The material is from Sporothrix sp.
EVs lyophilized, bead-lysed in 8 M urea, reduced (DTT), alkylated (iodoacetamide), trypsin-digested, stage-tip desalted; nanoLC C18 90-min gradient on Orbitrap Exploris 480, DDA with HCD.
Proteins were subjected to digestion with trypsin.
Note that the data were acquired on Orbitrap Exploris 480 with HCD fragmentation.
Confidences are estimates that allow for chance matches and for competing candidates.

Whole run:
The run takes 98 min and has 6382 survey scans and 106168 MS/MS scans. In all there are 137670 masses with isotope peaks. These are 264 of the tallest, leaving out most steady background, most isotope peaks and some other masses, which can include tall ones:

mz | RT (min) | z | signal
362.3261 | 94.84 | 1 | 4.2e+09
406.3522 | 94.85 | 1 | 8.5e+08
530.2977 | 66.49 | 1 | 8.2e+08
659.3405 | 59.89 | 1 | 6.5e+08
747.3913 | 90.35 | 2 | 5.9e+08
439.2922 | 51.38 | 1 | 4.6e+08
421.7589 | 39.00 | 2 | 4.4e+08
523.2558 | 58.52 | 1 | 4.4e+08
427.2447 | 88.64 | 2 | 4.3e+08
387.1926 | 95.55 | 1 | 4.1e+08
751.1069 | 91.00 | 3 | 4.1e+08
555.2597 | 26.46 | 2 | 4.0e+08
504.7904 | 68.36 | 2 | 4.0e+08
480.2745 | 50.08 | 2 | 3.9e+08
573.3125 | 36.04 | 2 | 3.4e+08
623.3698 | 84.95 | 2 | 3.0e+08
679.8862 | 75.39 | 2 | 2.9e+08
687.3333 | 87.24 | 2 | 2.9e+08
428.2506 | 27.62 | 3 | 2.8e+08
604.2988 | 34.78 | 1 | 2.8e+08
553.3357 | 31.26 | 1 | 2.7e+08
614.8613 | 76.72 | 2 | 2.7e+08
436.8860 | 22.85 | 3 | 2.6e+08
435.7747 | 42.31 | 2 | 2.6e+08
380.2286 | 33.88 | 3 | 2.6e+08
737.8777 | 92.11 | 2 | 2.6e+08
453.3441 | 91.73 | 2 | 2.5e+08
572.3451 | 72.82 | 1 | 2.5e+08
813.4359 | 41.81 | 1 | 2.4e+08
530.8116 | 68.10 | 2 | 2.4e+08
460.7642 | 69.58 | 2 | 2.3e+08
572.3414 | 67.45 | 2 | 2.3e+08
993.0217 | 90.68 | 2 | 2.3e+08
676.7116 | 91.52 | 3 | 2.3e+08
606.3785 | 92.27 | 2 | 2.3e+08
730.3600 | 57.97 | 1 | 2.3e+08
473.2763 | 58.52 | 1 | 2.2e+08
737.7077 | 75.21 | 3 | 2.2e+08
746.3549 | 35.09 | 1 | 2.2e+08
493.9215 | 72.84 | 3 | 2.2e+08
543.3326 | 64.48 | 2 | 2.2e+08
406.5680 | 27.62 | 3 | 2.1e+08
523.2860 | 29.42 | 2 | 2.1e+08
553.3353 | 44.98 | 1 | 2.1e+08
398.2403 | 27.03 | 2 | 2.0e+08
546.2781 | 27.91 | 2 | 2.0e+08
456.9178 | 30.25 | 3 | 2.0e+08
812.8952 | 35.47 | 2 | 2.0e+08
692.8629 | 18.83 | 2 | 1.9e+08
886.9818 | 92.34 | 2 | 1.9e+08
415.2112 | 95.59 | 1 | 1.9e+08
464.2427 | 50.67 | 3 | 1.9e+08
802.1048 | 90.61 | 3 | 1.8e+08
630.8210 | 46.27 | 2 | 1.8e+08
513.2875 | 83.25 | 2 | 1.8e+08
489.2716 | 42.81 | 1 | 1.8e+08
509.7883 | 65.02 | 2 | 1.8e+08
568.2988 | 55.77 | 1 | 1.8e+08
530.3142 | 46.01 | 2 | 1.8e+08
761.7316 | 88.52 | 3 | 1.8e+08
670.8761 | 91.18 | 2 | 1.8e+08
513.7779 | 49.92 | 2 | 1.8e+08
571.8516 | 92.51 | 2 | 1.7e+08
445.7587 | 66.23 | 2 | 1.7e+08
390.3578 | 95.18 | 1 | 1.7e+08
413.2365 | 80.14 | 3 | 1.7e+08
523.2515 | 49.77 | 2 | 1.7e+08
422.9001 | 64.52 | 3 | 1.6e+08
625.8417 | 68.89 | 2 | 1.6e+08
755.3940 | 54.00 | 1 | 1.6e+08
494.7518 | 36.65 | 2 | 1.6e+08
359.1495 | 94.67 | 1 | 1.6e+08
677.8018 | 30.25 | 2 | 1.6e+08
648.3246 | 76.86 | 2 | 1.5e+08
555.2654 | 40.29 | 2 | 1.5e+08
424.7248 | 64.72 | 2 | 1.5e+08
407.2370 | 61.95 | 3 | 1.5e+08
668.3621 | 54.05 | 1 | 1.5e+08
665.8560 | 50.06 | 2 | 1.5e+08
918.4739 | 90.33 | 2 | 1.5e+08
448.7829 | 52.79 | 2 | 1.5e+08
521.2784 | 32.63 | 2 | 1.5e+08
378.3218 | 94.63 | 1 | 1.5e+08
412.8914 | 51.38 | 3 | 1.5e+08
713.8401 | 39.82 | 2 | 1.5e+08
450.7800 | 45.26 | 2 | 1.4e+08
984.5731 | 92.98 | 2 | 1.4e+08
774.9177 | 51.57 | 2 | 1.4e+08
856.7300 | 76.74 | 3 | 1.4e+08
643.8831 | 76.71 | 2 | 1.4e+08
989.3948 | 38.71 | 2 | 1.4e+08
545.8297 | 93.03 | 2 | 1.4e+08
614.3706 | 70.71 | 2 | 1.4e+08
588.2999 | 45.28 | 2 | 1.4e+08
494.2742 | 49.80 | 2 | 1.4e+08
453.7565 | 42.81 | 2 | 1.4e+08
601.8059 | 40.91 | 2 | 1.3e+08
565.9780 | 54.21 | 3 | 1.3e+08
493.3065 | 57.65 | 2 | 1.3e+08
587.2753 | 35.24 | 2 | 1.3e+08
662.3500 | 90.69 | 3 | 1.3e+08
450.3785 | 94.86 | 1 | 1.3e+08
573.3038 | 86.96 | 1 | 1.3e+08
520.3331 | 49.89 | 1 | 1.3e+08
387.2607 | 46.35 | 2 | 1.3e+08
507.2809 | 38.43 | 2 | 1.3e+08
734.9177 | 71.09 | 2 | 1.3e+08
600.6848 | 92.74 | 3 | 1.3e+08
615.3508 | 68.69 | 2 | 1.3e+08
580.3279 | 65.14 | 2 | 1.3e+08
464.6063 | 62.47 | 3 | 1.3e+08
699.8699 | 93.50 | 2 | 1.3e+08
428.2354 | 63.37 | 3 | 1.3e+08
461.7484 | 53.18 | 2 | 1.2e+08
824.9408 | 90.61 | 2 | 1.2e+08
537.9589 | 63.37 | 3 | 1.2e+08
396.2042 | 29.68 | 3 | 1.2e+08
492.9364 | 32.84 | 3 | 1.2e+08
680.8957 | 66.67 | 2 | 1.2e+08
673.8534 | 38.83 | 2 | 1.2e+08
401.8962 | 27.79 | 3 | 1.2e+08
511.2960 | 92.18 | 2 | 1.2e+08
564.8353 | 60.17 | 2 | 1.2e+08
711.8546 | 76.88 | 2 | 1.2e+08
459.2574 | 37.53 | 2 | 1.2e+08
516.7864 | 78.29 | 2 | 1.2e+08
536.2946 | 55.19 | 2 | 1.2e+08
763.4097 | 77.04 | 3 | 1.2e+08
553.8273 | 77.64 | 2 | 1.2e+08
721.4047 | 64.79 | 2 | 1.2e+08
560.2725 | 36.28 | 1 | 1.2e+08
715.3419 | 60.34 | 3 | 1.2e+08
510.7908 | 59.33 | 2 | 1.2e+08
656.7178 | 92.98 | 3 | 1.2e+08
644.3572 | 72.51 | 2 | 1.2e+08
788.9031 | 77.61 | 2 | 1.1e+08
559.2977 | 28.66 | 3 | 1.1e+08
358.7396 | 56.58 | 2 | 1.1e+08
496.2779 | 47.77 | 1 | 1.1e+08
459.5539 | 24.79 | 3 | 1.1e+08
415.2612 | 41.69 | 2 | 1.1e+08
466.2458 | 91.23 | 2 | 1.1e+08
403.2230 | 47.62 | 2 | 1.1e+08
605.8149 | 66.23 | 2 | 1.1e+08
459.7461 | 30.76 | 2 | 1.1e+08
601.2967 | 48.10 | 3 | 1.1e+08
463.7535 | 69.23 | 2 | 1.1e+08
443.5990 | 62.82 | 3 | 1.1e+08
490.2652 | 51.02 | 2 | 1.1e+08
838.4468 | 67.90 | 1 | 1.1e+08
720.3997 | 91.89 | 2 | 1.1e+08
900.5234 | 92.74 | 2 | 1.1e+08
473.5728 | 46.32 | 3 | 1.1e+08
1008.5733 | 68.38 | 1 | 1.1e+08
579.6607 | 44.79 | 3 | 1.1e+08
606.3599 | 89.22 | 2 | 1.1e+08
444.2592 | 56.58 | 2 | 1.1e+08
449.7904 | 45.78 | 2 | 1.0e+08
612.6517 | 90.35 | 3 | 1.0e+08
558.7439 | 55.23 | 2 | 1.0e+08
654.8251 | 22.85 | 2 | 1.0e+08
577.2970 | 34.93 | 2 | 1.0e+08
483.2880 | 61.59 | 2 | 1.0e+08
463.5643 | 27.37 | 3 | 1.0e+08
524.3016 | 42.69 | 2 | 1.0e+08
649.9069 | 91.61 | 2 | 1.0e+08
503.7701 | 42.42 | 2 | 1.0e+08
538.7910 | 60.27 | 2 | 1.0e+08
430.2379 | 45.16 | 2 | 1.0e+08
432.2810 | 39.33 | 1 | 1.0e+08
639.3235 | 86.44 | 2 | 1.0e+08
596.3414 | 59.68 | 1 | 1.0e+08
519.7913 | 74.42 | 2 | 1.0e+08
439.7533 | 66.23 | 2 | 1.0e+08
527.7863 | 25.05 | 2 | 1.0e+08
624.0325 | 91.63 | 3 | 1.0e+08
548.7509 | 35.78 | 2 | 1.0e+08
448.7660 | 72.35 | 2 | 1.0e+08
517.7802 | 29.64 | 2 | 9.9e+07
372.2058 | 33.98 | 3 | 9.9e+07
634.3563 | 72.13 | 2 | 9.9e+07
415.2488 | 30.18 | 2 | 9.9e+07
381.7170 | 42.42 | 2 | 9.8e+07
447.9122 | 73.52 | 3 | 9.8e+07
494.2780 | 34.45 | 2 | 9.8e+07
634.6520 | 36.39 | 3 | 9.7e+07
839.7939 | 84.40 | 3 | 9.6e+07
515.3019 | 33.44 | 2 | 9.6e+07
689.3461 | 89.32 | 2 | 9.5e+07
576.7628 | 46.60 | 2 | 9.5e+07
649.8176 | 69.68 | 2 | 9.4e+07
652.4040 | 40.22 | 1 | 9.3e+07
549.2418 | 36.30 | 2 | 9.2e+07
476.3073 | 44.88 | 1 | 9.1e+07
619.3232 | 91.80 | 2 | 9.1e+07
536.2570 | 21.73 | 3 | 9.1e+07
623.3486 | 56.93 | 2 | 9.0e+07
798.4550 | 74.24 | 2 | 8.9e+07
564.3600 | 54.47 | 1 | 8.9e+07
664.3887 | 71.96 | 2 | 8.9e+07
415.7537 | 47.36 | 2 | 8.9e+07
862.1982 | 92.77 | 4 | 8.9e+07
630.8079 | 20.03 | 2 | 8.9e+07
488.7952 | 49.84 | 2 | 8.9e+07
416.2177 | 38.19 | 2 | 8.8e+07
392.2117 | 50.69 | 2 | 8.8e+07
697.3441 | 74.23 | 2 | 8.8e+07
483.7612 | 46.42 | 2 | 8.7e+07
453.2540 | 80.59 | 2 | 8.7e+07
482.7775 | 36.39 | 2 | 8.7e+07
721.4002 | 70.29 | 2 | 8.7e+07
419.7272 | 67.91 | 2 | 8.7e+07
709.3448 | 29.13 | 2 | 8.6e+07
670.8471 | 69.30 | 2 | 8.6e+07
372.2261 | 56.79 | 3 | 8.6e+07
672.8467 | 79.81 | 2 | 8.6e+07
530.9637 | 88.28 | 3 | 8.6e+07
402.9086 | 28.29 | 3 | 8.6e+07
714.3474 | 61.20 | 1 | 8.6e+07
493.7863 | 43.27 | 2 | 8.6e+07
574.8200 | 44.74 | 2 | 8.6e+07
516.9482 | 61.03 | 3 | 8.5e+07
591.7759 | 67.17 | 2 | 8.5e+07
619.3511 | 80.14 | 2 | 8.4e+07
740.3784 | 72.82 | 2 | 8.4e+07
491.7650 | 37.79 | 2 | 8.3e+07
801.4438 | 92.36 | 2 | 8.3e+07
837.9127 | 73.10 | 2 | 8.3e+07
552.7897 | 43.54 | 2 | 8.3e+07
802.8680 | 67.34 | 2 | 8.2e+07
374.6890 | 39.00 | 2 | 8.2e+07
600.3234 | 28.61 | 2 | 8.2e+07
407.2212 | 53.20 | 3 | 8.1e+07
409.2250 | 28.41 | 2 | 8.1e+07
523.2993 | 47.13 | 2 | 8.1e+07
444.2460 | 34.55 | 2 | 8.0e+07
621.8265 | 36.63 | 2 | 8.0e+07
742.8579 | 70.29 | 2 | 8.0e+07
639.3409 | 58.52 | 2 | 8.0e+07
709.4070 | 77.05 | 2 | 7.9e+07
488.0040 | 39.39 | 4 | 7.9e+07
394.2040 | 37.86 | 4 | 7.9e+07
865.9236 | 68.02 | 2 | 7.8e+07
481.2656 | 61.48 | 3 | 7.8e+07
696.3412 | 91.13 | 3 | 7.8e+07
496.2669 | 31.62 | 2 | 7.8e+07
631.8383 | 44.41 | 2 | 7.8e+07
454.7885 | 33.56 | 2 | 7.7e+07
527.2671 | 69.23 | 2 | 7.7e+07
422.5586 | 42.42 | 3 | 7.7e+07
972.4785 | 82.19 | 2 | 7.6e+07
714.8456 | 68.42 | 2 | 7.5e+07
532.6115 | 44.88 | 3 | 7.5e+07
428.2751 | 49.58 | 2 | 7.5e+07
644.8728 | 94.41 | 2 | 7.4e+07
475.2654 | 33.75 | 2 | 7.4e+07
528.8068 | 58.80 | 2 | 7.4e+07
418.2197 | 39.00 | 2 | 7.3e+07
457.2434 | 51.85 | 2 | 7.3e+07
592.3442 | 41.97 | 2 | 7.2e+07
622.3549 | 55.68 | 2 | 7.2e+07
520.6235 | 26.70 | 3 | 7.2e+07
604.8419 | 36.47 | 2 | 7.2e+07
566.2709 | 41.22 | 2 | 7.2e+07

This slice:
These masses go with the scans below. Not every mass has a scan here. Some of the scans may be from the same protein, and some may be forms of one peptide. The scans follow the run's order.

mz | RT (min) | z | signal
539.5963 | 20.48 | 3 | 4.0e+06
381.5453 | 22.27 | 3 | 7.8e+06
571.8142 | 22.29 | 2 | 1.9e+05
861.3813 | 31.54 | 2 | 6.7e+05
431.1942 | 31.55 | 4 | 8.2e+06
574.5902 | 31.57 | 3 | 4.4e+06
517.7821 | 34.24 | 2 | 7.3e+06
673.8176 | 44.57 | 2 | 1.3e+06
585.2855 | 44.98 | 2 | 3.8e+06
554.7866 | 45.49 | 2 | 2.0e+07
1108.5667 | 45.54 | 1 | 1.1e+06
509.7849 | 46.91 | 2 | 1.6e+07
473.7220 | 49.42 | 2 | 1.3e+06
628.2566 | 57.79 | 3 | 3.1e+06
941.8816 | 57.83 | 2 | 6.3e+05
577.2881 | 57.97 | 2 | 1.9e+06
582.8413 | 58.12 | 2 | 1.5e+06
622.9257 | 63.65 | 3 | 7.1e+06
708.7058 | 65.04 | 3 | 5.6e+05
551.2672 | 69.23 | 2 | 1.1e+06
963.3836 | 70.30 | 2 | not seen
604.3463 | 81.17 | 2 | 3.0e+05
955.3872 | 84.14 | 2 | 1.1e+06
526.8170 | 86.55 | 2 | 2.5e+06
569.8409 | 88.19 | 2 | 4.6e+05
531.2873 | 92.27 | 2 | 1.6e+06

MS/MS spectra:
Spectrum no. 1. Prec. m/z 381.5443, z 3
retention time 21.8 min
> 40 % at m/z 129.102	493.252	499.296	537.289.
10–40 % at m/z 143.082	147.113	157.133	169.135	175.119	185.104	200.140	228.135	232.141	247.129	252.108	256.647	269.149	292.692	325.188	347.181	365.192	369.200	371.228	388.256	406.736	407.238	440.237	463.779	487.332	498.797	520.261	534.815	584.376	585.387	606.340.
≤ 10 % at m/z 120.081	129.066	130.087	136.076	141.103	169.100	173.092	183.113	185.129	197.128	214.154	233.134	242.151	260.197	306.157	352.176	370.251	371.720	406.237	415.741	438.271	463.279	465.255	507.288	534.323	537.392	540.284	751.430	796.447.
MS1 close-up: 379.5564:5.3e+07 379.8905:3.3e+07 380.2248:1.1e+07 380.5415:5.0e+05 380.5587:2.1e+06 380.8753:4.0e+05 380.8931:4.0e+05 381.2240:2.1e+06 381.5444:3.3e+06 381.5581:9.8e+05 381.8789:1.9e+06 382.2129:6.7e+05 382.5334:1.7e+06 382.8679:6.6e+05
Peak annotations:
175.119 y1+
232.141 y2+
369.200 y3+
185.104 y3++
440.237 y4+
537.289 y5+
269.149 y5++
252.108 b2+
365.192 b3+
493.252 b4+
247.129 b4++
606.340 b5+
352.176 y3-NH3+
520.261 y5-NH3+
347.181 b3-H2O+
465.255 a4+
306.157 int PAH
Peptide call: HNIQLPAHGR, 99%

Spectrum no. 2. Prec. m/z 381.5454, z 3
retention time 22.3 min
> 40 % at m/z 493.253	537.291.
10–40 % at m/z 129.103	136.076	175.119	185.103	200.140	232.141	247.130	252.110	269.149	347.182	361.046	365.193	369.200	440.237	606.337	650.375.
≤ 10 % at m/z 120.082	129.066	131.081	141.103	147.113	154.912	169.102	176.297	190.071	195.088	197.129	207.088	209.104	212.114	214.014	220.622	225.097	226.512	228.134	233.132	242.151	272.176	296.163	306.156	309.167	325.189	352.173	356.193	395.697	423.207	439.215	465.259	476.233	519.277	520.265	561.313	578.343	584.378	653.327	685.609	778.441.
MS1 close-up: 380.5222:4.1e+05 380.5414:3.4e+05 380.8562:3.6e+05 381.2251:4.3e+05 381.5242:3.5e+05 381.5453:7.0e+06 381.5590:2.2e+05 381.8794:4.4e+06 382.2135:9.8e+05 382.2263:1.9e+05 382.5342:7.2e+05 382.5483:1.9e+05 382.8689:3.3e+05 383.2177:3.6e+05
Same precursor as scan 1. The peaks in common include that scan's b5+, y1+, y2+, y3+, y3++, y4+, y5+ and y5++.
Peak annotations:
175.119 y1+
232.141 y2+
369.200 y3+
185.103 y3++
440.237 y4+
220.622 y4++
537.291 y5+
269.149 y5++
650.375 y6+
252.110 b2+
365.193 b3+
493.253 b4+
247.130 b4++
606.337 b5+
352.173 y3-NH3+
423.207 y4-NH3+
520.265 y5-NH3+
347.182 b3-H2O+
465.259 a4+
578.343 a5+
195.088 int HG
200.140 int NI-CO
209.104 int AH
228.134 int NI
242.151 int IQ
306.156 int PAH
356.193 int NIQ
Peptide call: HNIQLPAHGR, 99%

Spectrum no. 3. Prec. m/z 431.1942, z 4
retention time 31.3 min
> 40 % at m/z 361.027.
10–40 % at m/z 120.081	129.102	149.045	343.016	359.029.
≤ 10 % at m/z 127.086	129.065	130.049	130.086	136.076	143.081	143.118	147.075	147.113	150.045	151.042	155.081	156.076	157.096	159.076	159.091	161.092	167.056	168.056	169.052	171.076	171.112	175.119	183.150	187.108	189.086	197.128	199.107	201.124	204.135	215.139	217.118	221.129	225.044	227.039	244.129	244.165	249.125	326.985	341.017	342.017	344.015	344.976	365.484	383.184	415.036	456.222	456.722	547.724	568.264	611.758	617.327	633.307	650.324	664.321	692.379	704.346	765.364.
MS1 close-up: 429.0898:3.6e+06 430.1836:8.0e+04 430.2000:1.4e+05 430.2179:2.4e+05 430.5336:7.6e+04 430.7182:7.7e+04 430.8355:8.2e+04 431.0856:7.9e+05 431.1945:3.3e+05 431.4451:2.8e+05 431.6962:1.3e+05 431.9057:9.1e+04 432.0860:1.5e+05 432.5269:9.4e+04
Peak annotations:
147.113 y1+
204.135 y2+
456.222 y4+
664.321 y6+
765.364 y7+
383.184 y7++
456.722 y8++
189.086 b2+
129.102 y1-H2O+
130.086 y1-NH3+
187.108 y2-NH3+
171.076 b2-H2O+
161.092 a2+
120.081 imm. F
Peptide call: STSNGDFTFTAHHDGK, 90%

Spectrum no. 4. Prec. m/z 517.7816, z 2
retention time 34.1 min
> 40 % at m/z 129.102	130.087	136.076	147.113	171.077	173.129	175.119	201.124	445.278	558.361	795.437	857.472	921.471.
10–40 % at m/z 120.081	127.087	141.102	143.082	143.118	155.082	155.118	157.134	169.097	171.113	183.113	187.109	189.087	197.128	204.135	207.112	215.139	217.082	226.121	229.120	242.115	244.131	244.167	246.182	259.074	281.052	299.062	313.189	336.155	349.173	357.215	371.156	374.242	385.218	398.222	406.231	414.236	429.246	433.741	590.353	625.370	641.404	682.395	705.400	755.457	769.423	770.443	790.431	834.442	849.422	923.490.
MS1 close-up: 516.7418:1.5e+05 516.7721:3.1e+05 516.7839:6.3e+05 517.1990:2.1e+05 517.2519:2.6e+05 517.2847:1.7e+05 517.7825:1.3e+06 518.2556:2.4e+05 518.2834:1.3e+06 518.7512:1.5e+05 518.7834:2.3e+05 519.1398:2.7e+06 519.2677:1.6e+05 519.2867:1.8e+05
Peak annotations:
147.113 y1+
246.182 y2+
374.242 y3+
445.278 y4+
558.361 y5+
705.400 y6+
834.442 y7+
921.471 y8+
201.124 b2+
129.102 y1-H2O+
130.087 y1-NH3+
357.215 y3-NH3+
641.404 y6-CH4SO+
770.443 y7-CH4SO+
857.472 y8-CH4SO+
183.113 b2-H2O+
173.129 a2+
313.189 int LAQ
Peptide call: LSEM(ox)LAQVK, 99%

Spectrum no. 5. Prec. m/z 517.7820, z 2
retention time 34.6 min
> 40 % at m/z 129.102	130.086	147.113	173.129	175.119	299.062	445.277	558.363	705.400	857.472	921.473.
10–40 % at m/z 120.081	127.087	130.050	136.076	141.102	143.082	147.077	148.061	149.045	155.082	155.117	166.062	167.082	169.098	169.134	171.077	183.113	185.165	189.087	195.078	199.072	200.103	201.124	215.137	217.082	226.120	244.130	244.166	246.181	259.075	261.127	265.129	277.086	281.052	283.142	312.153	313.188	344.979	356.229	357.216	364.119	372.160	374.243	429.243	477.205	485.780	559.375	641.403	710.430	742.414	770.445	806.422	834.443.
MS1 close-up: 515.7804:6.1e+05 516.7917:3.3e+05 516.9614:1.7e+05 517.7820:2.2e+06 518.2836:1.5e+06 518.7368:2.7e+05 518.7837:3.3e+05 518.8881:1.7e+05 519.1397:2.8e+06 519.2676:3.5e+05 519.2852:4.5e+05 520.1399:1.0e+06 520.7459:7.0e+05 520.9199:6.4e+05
The same precursor as scan 4. Shared peaks include scan 4's y1+, y2+, y3+, y4+, y5+, y6+, y7+ and y8+.
Peak annotations:
147.113 y1+
246.181 y2+
374.243 y3+
445.277 y4+
558.363 y5+
705.400 y6+
834.443 y7+
921.473 y8+
201.124 b2+
477.205 b4+
129.102 y1-H2O+
130.086 y1-NH3+
356.229 y3-H2O+
357.216 y3-NH3+
641.403 y6-CH4SO+
770.445 y7-CH4SO+
857.472 y8-CH4SO+
183.113 b2-H2O+
312.153 b3-H2O+
173.129 a2+
485.780 precursor-CH4SO++
313.188 int LAQ
364.119 int SEM(ox)
Peptide call: LSEM(ox)LAQVK, 99%

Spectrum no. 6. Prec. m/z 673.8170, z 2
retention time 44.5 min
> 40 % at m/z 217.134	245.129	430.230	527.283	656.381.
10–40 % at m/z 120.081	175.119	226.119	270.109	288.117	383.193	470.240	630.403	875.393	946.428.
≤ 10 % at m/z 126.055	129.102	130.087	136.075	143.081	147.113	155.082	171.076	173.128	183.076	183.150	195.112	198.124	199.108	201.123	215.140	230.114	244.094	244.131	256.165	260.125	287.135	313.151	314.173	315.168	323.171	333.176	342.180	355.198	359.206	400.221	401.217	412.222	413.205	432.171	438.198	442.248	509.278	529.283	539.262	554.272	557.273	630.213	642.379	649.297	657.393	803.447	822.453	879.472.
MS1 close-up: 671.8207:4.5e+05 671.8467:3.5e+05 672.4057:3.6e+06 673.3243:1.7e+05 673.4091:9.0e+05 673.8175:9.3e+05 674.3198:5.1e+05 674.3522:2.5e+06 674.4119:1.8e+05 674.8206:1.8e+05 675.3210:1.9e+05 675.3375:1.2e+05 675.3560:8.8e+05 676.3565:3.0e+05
Peak annotations:
147.113 y1+
649.297 y5+
875.393 y7+
438.198 y7++
946.428 y8+
288.117 b3+
129.102 y1-H2O+
130.087 y1-NH3+
183.076 b2-H2O+
270.109 b3-H2O+
383.193 b4-H2O+
260.125 a3+
Peptide call: (ac)-SASLAPEC(cam)NEVK, 90%

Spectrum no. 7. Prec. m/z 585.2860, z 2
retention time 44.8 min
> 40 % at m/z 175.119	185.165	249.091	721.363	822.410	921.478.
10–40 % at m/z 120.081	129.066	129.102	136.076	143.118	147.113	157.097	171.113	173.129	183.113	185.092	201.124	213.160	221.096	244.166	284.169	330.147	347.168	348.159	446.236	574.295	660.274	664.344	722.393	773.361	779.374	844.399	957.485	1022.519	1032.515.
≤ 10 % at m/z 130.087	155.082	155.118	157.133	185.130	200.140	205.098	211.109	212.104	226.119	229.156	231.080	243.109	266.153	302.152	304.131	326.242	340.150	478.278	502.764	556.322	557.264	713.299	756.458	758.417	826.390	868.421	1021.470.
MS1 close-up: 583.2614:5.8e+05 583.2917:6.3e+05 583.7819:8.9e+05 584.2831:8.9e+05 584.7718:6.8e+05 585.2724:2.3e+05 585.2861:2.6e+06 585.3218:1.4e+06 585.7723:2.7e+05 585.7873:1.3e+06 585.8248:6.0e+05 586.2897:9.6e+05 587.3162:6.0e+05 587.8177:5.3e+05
Peak annotations:
175.119 y1+
347.168 y3+
446.236 y4+
574.295 y5+
721.363 y6+
822.410 y7+
921.478 y8+
1022.519 y9+
249.091 b2+
348.159 b3+
557.264 y5-NH3+
502.764 y9-H2O++
185.092 b2-CH4SO+
231.080 b2-H2O+
330.147 b3-H2O+
221.096 a2+
129.102 int VG-CO
157.097 int VG
173.129 int TV-CO
183.113 int TV-H2O
201.124 int TV
120.081 imm. F
Peptide call: M(ox)TVTFQVGDR, 99%

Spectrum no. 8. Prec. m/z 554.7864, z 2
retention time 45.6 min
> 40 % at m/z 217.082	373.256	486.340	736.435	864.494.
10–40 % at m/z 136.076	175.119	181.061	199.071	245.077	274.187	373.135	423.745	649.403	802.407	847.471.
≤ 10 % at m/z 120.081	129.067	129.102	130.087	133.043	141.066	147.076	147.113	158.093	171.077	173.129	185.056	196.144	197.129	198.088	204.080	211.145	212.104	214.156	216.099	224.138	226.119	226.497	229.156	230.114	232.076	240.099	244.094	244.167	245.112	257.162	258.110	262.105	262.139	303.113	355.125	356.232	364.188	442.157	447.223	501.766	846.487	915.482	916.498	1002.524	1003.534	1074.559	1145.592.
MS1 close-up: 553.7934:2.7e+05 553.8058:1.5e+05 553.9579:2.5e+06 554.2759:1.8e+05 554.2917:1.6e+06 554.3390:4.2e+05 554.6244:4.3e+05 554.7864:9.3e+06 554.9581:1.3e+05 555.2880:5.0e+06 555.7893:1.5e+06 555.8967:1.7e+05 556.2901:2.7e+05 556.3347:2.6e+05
Peak annotations:
175.119 y1+
274.187 y2+
373.256 y3+
486.340 y4+
649.403 y5+
736.435 y6+
864.494 y7+
245.077 b2+
373.135 b3+
158.093 y1-NH3+
257.162 y2-NH3+
356.232 y3-NH3+
846.487 y7-H2O+
847.471 y7-NH3+
423.745 y7-H2O++
355.125 b3-H2O+
442.157 b4-H2O+
217.082 a2+
198.088 int QS-H2O
216.099 int QS
230.114 int EQ-CO
240.099 int EQ-H2O
258.110 int EQ
364.188 int SYI
136.076 imm. Y
Peptide call: DEQSYIVVR, 99%

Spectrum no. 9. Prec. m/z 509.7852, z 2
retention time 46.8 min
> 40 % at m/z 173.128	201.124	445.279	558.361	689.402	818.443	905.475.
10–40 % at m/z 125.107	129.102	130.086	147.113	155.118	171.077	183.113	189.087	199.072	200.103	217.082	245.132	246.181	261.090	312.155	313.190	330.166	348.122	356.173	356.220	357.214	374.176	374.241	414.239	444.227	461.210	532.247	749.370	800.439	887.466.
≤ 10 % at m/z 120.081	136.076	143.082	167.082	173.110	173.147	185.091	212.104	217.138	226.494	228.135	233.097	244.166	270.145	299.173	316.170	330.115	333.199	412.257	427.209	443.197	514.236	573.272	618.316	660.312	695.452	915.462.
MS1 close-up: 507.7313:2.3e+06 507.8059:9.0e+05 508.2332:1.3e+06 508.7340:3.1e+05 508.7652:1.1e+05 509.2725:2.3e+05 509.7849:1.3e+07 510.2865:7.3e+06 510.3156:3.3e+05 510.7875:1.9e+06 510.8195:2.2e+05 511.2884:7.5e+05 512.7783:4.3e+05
Compared with scan 4, this peptide measures about 15.99 Da lighter. The peaks in common include that scan's b2+, y1+, y2+, y3+, y4+ and y5+. Moved by the same mass: that scan's y6+ to 689.402, y7+ to 818.443, y8+ to 905.475.
Peak annotations:
147.113 y1+
246.181 y2+
374.241 y3+
445.279 y4+
558.361 y5+
689.402 y6+
818.443 y7+
905.475 y8+
201.124 b2+
330.166 b3+
461.210 b4+
129.102 y1-H2O+
130.086 y1-NH3+
357.214 y3-NH3+
800.439 y7-H2O+
887.466 y8-H2O+
183.113 b2-H2O+
312.155 b3-H2O+
443.197 b4-H2O+
173.128 a2+
189.087 int SE-CO
199.072 int SE-H2O
200.103 int AQ
217.082 int SE
217.138 int ML-CO
228.135 int QV
233.097 int EM-CO
245.132 int ML
261.090 int EM
299.173 int AQV
313.190 int LAQ
316.170 int MLA
348.122 int SEM
374.176 int EML
412.257 int LAQV
444.227 int MLAQ
Peptide call: LSEMLAQVK, 99%

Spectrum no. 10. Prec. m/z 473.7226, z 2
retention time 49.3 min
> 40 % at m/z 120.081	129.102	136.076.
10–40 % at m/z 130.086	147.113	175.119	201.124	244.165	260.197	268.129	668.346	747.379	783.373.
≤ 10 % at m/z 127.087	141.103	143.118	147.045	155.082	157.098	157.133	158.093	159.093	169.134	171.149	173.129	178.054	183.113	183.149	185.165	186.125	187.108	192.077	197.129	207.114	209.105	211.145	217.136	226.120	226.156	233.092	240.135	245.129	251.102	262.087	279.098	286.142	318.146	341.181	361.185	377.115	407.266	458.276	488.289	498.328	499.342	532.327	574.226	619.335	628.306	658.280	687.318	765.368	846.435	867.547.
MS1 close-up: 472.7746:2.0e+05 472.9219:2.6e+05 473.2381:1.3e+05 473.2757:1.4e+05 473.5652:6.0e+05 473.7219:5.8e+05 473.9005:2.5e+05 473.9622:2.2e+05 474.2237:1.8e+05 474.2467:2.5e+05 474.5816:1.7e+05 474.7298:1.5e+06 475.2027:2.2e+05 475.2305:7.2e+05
Peak annotations:
147.113 y1+
260.197 y2+
407.266 y3+
668.346 y5+
783.373 y6+
279.098 b2+
129.102 y1-H2O+
130.086 y1-NH3+
765.368 y6-H2O+
251.102 a2+
377.115 int DTC(cam)
120.081 imm. F
136.076 imm. Y
Peptide call: YDTC(cam)FLK, 98%

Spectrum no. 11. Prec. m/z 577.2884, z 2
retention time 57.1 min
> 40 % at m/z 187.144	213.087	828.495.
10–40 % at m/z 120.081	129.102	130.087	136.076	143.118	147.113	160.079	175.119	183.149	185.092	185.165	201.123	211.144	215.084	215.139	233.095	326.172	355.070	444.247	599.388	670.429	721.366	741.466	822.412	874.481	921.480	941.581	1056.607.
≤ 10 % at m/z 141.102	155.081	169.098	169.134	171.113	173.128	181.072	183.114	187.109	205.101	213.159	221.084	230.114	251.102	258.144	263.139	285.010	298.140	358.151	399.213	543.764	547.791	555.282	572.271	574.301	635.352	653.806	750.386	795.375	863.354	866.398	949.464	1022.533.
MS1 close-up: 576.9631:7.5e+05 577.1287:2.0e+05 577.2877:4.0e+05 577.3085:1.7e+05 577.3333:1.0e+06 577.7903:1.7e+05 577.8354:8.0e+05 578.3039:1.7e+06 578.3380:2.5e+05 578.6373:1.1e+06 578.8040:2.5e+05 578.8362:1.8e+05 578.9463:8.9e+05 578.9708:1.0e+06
Against scan 7, the neutral mass is about 16.00 Da lighter. The peaks in common include scan 7's y1+, y5+, y6+, y7+, y8+ and y9+. Shifted by that mass: scan 7's b2+ to 233.095.
Peak annotations:
175.119 y1+
574.301 y5+
721.366 y6+
822.412 y7+
921.480 y8+
1022.533 y9+
233.095 b2+
215.084 b2-H2O+
205.101 a2+
120.081 imm. F
Peptide call: MTVTFQVGDR, 99%

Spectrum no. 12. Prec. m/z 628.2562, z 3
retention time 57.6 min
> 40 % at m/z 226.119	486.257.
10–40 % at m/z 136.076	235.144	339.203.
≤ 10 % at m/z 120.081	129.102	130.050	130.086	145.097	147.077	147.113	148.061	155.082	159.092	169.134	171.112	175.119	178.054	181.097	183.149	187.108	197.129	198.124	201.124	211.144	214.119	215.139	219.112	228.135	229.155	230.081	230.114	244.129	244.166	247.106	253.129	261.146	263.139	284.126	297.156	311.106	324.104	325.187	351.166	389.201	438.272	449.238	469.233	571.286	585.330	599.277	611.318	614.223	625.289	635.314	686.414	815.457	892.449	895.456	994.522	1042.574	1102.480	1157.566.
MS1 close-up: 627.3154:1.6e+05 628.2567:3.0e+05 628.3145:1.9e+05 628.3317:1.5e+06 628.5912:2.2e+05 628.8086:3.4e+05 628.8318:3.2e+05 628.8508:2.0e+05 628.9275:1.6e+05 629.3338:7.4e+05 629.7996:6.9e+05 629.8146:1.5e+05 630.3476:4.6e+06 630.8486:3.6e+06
Peak annotations:
147.113 y1+
449.238 y5+
635.314 y6+
1102.480 y10+
625.289 y11++
311.106 b2+
129.102 y1-H2O+
130.086 y1-NH3+
247.106 b2-CH4SO+
120.081 imm. F
136.076 imm. Y
159.092 imm. W
Peptide call: YM(ox)YC(cam)FSNEHWGASSK, 90%

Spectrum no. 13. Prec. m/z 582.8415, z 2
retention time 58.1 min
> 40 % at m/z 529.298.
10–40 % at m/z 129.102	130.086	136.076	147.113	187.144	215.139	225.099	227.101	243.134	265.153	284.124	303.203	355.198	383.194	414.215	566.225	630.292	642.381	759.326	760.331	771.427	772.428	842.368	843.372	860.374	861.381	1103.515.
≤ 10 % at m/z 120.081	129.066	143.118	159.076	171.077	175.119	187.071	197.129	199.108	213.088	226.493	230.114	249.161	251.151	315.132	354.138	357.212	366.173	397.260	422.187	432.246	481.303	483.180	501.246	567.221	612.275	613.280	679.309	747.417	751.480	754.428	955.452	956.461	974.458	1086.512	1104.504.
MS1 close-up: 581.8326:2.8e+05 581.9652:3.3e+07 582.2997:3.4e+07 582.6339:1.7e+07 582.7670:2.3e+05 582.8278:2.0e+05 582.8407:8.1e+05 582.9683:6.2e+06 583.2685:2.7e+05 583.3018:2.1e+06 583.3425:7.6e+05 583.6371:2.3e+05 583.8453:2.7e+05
Peak annotations:
147.113 y1+
397.260 y3+
751.480 y6+
187.071 b2+
315.132 b3+
129.102 y1-H2O+
130.086 y1-NH3+
481.303 y8-NH3++
159.076 a2+
Peptide call: DAQVLLQHLK, 60% or something unlisted, 40%
Further peaks fit a co-eluting peptide: YIHSEETLEIPEGVK, charge 3, m/z 581.97; its peaks: y3+ 303.203, b3+ 414.215, y4+ 432.246, b4+ 501.246, y5+ 529.298, b5+ 630.292, y6+ 642.381, b6+ 759.326, y7+ 771.427, b7+ 860.374

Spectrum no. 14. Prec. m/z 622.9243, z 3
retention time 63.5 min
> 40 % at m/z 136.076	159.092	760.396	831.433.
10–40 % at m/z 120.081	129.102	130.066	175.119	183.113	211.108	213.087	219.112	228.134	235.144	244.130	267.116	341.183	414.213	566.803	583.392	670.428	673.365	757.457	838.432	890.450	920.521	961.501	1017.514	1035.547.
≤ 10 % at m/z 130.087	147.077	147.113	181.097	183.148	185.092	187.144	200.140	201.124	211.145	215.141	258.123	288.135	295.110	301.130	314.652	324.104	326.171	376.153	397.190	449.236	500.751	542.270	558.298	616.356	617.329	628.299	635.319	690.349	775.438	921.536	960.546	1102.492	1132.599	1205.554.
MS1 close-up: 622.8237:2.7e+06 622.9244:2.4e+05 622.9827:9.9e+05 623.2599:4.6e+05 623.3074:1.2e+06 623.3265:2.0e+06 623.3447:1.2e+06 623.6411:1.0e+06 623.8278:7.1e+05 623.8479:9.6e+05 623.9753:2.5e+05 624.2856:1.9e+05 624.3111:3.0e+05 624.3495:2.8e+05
Against scan 12, this peptide measures about 16.00 Da lighter. Recurring here: that scan's y1+, y5+, y6+ and y10+. Shifted by that mass: scan 12's b2+ to 295.110.
Peak annotations:
147.113 y1+
449.236 y5+
635.319 y6+
1102.492 y10+
295.110 b2+
129.102 y1-H2O+
130.087 y1-NH3+
267.116 a2+
120.081 imm. F
136.076 imm. Y
159.092 imm. W
Peptide call: YMYC(cam)FSNEHWGASSK, 90%

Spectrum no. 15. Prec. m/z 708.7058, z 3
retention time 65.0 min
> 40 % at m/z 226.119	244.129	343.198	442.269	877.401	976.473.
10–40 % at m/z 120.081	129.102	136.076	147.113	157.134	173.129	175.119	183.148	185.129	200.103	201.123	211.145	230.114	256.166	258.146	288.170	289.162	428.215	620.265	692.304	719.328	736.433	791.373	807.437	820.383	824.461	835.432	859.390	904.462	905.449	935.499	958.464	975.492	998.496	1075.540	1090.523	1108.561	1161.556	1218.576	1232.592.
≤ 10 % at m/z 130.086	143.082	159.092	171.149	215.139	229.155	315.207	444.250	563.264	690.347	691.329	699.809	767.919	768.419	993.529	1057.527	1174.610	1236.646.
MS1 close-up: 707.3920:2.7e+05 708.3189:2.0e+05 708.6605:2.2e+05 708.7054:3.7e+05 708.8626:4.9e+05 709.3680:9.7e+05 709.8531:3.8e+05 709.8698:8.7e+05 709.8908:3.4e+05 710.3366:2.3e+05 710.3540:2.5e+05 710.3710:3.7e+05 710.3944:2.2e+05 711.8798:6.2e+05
Peak annotations:
175.119 y1+
736.433 y6+
993.529 y8+
1108.561 y9+
1236.646 y10+
767.919 y13++
824.461 y14++
201.123 b2+
975.492 b17++
173.129 a2+
136.076 imm. Y
768.419 y13++ isotope
Peptide call: LSEM(ox)LAQVKDEQSYIVVR, 90%

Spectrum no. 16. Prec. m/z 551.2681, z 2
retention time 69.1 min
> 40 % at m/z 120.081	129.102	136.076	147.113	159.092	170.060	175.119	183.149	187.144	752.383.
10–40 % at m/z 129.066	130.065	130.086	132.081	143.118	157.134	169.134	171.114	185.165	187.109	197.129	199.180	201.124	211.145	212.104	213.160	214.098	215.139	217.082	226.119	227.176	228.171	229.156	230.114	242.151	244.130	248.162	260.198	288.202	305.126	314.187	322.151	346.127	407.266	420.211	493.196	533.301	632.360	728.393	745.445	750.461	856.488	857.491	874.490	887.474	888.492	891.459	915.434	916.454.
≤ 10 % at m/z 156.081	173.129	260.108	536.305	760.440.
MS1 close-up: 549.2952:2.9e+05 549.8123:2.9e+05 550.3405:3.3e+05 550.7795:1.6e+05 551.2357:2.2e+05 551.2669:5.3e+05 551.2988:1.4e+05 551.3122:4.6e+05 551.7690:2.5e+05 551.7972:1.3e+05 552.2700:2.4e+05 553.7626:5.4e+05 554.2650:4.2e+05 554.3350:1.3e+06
Peak annotations:
147.113 y1+
260.198 y2+
407.266 y3+
536.305 y4+
752.383 y6+
129.102 y1-H2O+
130.086 y1-NH3+
322.151 a2+
346.127 int SEE
493.196 int SEEF
120.081 imm. F
136.076 imm. Y
159.092 imm. W
Peptide call: WYSEEFLK, 99%

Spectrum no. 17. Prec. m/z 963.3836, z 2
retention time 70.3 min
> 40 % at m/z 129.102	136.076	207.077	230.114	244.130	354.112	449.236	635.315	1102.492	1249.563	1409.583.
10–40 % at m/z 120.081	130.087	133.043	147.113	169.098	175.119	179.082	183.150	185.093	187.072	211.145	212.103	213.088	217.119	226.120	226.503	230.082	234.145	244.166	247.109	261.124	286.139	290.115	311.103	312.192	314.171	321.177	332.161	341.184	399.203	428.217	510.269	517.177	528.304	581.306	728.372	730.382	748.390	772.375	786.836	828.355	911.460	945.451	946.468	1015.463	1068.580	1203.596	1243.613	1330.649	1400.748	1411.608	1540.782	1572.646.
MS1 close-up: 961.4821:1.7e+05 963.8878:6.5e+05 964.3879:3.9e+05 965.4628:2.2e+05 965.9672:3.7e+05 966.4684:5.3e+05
Against scan 12, this peptide measures about 43.01 Da heavier. Shared peaks include scan 12's y1+, y5+, y6+ and y10+. Shifted by that mass: scan 12's b2+ to 354.112.
Peak annotations:
147.113 y1+
234.145 y2+
321.177 y3+
449.236 y5+
635.315 y6+
772.375 y7+
1015.463 y9+
1102.492 y10+
1249.563 y11+
1409.583 y12+
1572.646 y13+
786.836 y13++
207.077 b1+
354.112 b2+
517.177 b3+
129.102 y1-H2O+
130.087 y1-NH3+
217.119 y2-NH3+
290.115 b2-CH4SO+
179.082 a1+
120.081 imm. F
133.043 imm. C(cam)
136.076 imm. Y
Peptide call: (carb)-YM(ox)YC(cam)FSNEHWGASSK, 90%

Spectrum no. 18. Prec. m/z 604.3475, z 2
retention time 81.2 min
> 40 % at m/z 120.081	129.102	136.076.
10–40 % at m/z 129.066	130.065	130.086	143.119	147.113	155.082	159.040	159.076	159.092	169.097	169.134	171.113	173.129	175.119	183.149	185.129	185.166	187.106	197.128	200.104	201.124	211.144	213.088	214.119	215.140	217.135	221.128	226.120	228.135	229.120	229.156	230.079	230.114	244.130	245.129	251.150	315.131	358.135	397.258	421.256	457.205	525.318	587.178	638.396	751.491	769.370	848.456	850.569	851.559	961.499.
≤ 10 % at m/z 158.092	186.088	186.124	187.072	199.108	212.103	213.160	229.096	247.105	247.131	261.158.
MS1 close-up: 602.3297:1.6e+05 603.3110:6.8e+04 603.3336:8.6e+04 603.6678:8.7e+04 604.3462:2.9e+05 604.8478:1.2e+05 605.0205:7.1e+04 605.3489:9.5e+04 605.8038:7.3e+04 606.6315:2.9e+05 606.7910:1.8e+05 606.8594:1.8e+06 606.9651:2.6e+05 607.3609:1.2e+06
Peak annotations:
147.113 y1+
397.258 y3+
525.318 y4+
638.396 y5+
751.491 y6+
159.040 b1+
230.079 b2+
358.135 b3+
457.205 b4+
129.102 y1-H2O+
130.086 y1-NH3+
Peptide call: (carb)-DAQVLLQHLK, 35% or something unlisted, 65%

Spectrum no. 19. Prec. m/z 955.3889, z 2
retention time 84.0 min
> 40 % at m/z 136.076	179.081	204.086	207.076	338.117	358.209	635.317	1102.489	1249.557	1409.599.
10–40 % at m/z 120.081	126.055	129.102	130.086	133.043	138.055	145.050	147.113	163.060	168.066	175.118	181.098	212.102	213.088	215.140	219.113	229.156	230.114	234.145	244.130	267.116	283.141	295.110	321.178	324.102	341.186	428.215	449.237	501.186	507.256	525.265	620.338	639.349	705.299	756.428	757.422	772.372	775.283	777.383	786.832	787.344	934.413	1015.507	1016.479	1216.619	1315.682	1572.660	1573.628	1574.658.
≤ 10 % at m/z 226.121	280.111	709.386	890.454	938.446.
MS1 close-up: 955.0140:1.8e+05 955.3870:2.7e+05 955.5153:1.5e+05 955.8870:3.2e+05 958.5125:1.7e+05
Compared with scan 17, the neutral mass is about 15.99 Da lighter. Recurring here: that scan's y5+, y6+, y7+, y10+, y11+, y12+, y13+ and y13++. Moved by the same mass: that scan's b2+ to 338.117, b3+ to 501.186.
Peak annotations:
147.113 y1+
234.145 y2+
321.178 y3+
449.237 y5+
635.317 y6+
772.372 y7+
1102.489 y10+
1249.557 y11+
1409.599 y12+
705.299 y12++
1572.660 y13+
786.832 y13++
207.076 b1+
338.117 b2+
501.186 b3+
129.102 y1-H2O+
130.086 y1-NH3+
179.081 a1+
267.116 int MY-CO
295.110 int MY
324.102 int YC(cam)
120.081 imm. F
133.043 imm. C(cam)
136.076 imm. Y
Peptide call: (carb)-YMYC(cam)FSNEHWGASSK, 85% or something unlisted, 15%

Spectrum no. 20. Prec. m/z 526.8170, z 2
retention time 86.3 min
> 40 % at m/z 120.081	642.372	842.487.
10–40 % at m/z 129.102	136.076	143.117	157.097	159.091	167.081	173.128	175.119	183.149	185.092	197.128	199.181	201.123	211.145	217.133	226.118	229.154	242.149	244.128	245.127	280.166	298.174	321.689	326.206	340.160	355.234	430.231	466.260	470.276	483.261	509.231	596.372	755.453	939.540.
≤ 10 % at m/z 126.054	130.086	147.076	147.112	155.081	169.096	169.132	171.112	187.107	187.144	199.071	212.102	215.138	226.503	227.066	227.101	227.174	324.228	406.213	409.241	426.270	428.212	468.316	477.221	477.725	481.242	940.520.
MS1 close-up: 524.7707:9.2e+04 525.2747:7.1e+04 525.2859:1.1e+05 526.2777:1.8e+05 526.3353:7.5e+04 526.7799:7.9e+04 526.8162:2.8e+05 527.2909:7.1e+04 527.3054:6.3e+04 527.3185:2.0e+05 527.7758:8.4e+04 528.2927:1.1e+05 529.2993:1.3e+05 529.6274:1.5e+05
Peak annotations:
175.119 y1+
642.372 y5+
321.689 y5++
755.453 y6+
842.487 y7+
939.540 y8+
470.276 y8++
211.145 b2+
298.174 b3+
280.166 b3-H2O+
183.149 a2+
324.228 int LPL
159.091 imm. W
Peptide call: IPSLPLAWR, 99%

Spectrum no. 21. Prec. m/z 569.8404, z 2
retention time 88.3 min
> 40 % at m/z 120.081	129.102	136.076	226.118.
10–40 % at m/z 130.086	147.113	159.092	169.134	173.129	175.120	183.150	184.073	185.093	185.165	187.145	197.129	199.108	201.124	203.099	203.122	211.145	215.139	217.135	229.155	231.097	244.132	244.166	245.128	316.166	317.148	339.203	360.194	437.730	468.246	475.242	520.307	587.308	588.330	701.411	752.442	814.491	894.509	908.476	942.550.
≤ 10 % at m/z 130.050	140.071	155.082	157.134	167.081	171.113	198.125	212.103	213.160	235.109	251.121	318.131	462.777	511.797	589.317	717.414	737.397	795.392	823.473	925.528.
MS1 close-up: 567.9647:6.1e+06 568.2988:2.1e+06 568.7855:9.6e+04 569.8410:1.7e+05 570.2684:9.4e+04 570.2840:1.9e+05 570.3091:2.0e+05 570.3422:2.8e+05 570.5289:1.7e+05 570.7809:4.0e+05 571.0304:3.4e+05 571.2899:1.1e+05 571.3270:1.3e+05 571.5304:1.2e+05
Peak annotations:
175.120 y1+
475.242 y3+
588.330 y4+
701.411 y5+
814.491 y6+
942.550 y7+
520.307 y8++
197.129 b2+
925.528 y7-NH3+
511.797 y8-NH3++
169.134 a2+
159.092 imm. W
Peptide call: VPQLLLNWR, 99%

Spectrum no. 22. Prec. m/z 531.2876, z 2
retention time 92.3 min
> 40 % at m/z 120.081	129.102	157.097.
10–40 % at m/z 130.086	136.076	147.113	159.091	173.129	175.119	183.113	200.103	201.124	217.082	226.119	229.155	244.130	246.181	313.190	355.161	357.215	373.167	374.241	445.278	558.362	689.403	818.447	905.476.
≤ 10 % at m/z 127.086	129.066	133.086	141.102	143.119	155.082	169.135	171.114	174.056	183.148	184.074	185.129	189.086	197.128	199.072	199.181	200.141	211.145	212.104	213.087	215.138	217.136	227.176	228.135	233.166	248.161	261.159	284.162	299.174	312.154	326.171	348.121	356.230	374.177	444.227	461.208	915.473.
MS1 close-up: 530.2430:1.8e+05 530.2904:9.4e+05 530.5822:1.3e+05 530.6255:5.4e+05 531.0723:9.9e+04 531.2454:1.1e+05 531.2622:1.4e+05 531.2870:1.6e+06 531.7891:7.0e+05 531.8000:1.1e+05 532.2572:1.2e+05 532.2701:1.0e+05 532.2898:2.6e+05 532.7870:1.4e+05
Against scan 9, the neutral mass is about 43.00 Da heavier. The peaks in common include that scan's y1+, y2+, y3+, y4+, y5+, y6+, y7+ and y8+. Shifted by that mass: scan 9's b2+ to 244.130.
Peak annotations:
147.113 y1+
246.181 y2+
374.241 y3+
445.278 y4+
558.362 y5+
689.403 y6+
818.447 y7+
905.476 y8+
157.097 b1+
244.130 b2+
915.473 b8+
130.086 y1-NH3+
229.155 y2-NH3+
356.230 y3-H2O+
357.215 y3-NH3+
226.119 b2-H2O+
355.161 b3-H2O+
129.102 a1+
185.129 int LA
189.086 int SE-CO
199.072 int SE-H2O
200.103 int AQ
200.141 int QV-CO
217.082 int SE
228.135 int QV
299.174 int AQV
313.190 int LAQ
348.121 int SEM
374.177 int EML
444.227 int MLAQ
461.208 int SEML
Peptide call: (carb)-LSEMLAQVK, 90%

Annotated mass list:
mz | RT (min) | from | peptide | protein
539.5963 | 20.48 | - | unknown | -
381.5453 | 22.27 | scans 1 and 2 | HNIQLPAHGR | EMP24
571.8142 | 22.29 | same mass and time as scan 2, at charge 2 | HNIQLPAHGR | EMP24
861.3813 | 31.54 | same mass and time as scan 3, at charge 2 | STSNGDFTFTAHHDGK | EMP24
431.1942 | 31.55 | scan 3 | STSNGDFTFTAHHDGK | EMP24
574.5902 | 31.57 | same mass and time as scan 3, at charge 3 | STSNGDFTFTAHHDGK | EMP24
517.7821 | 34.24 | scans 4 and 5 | LSEM(ox)LAQVK | EMP24
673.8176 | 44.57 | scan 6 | (ac)-SASLAPEC(cam)NEVK | MDM35
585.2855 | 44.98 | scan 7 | M(ox)TVTFQVGDR | a variant or close relative of EMP24
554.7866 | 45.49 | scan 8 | DEQSYIVVR | EMP24
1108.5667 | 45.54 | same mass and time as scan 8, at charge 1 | DEQSYIVVR | EMP24
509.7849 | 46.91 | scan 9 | LSEMLAQVK | EMP24
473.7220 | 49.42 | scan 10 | YDTC(cam)FLK | MDM35
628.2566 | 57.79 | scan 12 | YM(ox)YC(cam)FSNEHWGASSK | EMP24
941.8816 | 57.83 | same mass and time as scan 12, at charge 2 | YM(ox)YC(cam)FSNEHWGASSK | EMP24
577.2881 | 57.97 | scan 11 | MTVTFQVGDR | a variant or close relative of EMP24
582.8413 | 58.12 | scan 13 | DAQVLLQHLK (uncertain) | Glutamate carboxypeptidase (A0ABP0CJD4), if the peptide is right
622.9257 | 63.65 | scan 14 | YMYC(cam)FSNEHWGASSK | EMP24
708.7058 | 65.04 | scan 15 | LSEM(ox)LAQVKDEQSYIVVR | EMP24
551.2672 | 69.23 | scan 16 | WYSEEFLK | MDM35
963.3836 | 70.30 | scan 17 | (carb)-YM(ox)YC(cam)FSNEHWGASSK | EMP24
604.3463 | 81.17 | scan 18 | (carb)-DAQVLLQHLK (only a guess) | Glutamate carboxypeptidase (A0ABP0CJD4), if the peptide is right
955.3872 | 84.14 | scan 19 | (carb)-YMYC(cam)FSNEHWGASSK | EMP24
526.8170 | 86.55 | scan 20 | IPSLPLAWR | Glutamate carboxypeptidase (A0ABP0CJD4)
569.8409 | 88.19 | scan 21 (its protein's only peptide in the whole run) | VPQLLLNWR | RTC2 (rests on one peptide)
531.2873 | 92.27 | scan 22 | (carb)-LSEMLAQVK | EMP24

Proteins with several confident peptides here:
- Scans 1, 2, 3, 4, 5, 7, 8, 9, 11, 12, 14, 15, 17, 19 and 22: 7 peptides of P24 complex component (EMP24, A0ABP0CB54, Sporothrix eucalyptigena) or of its close relatives.
- Scans 6, 10 and 16: 3 peptides of Mitochondrial distribution and morphology protein 35 (MDM35, A0ABP0CIZ1, Sporothrix eucalyptigena). These scans cover residues 2-13 and 16-30 of its 85 residues.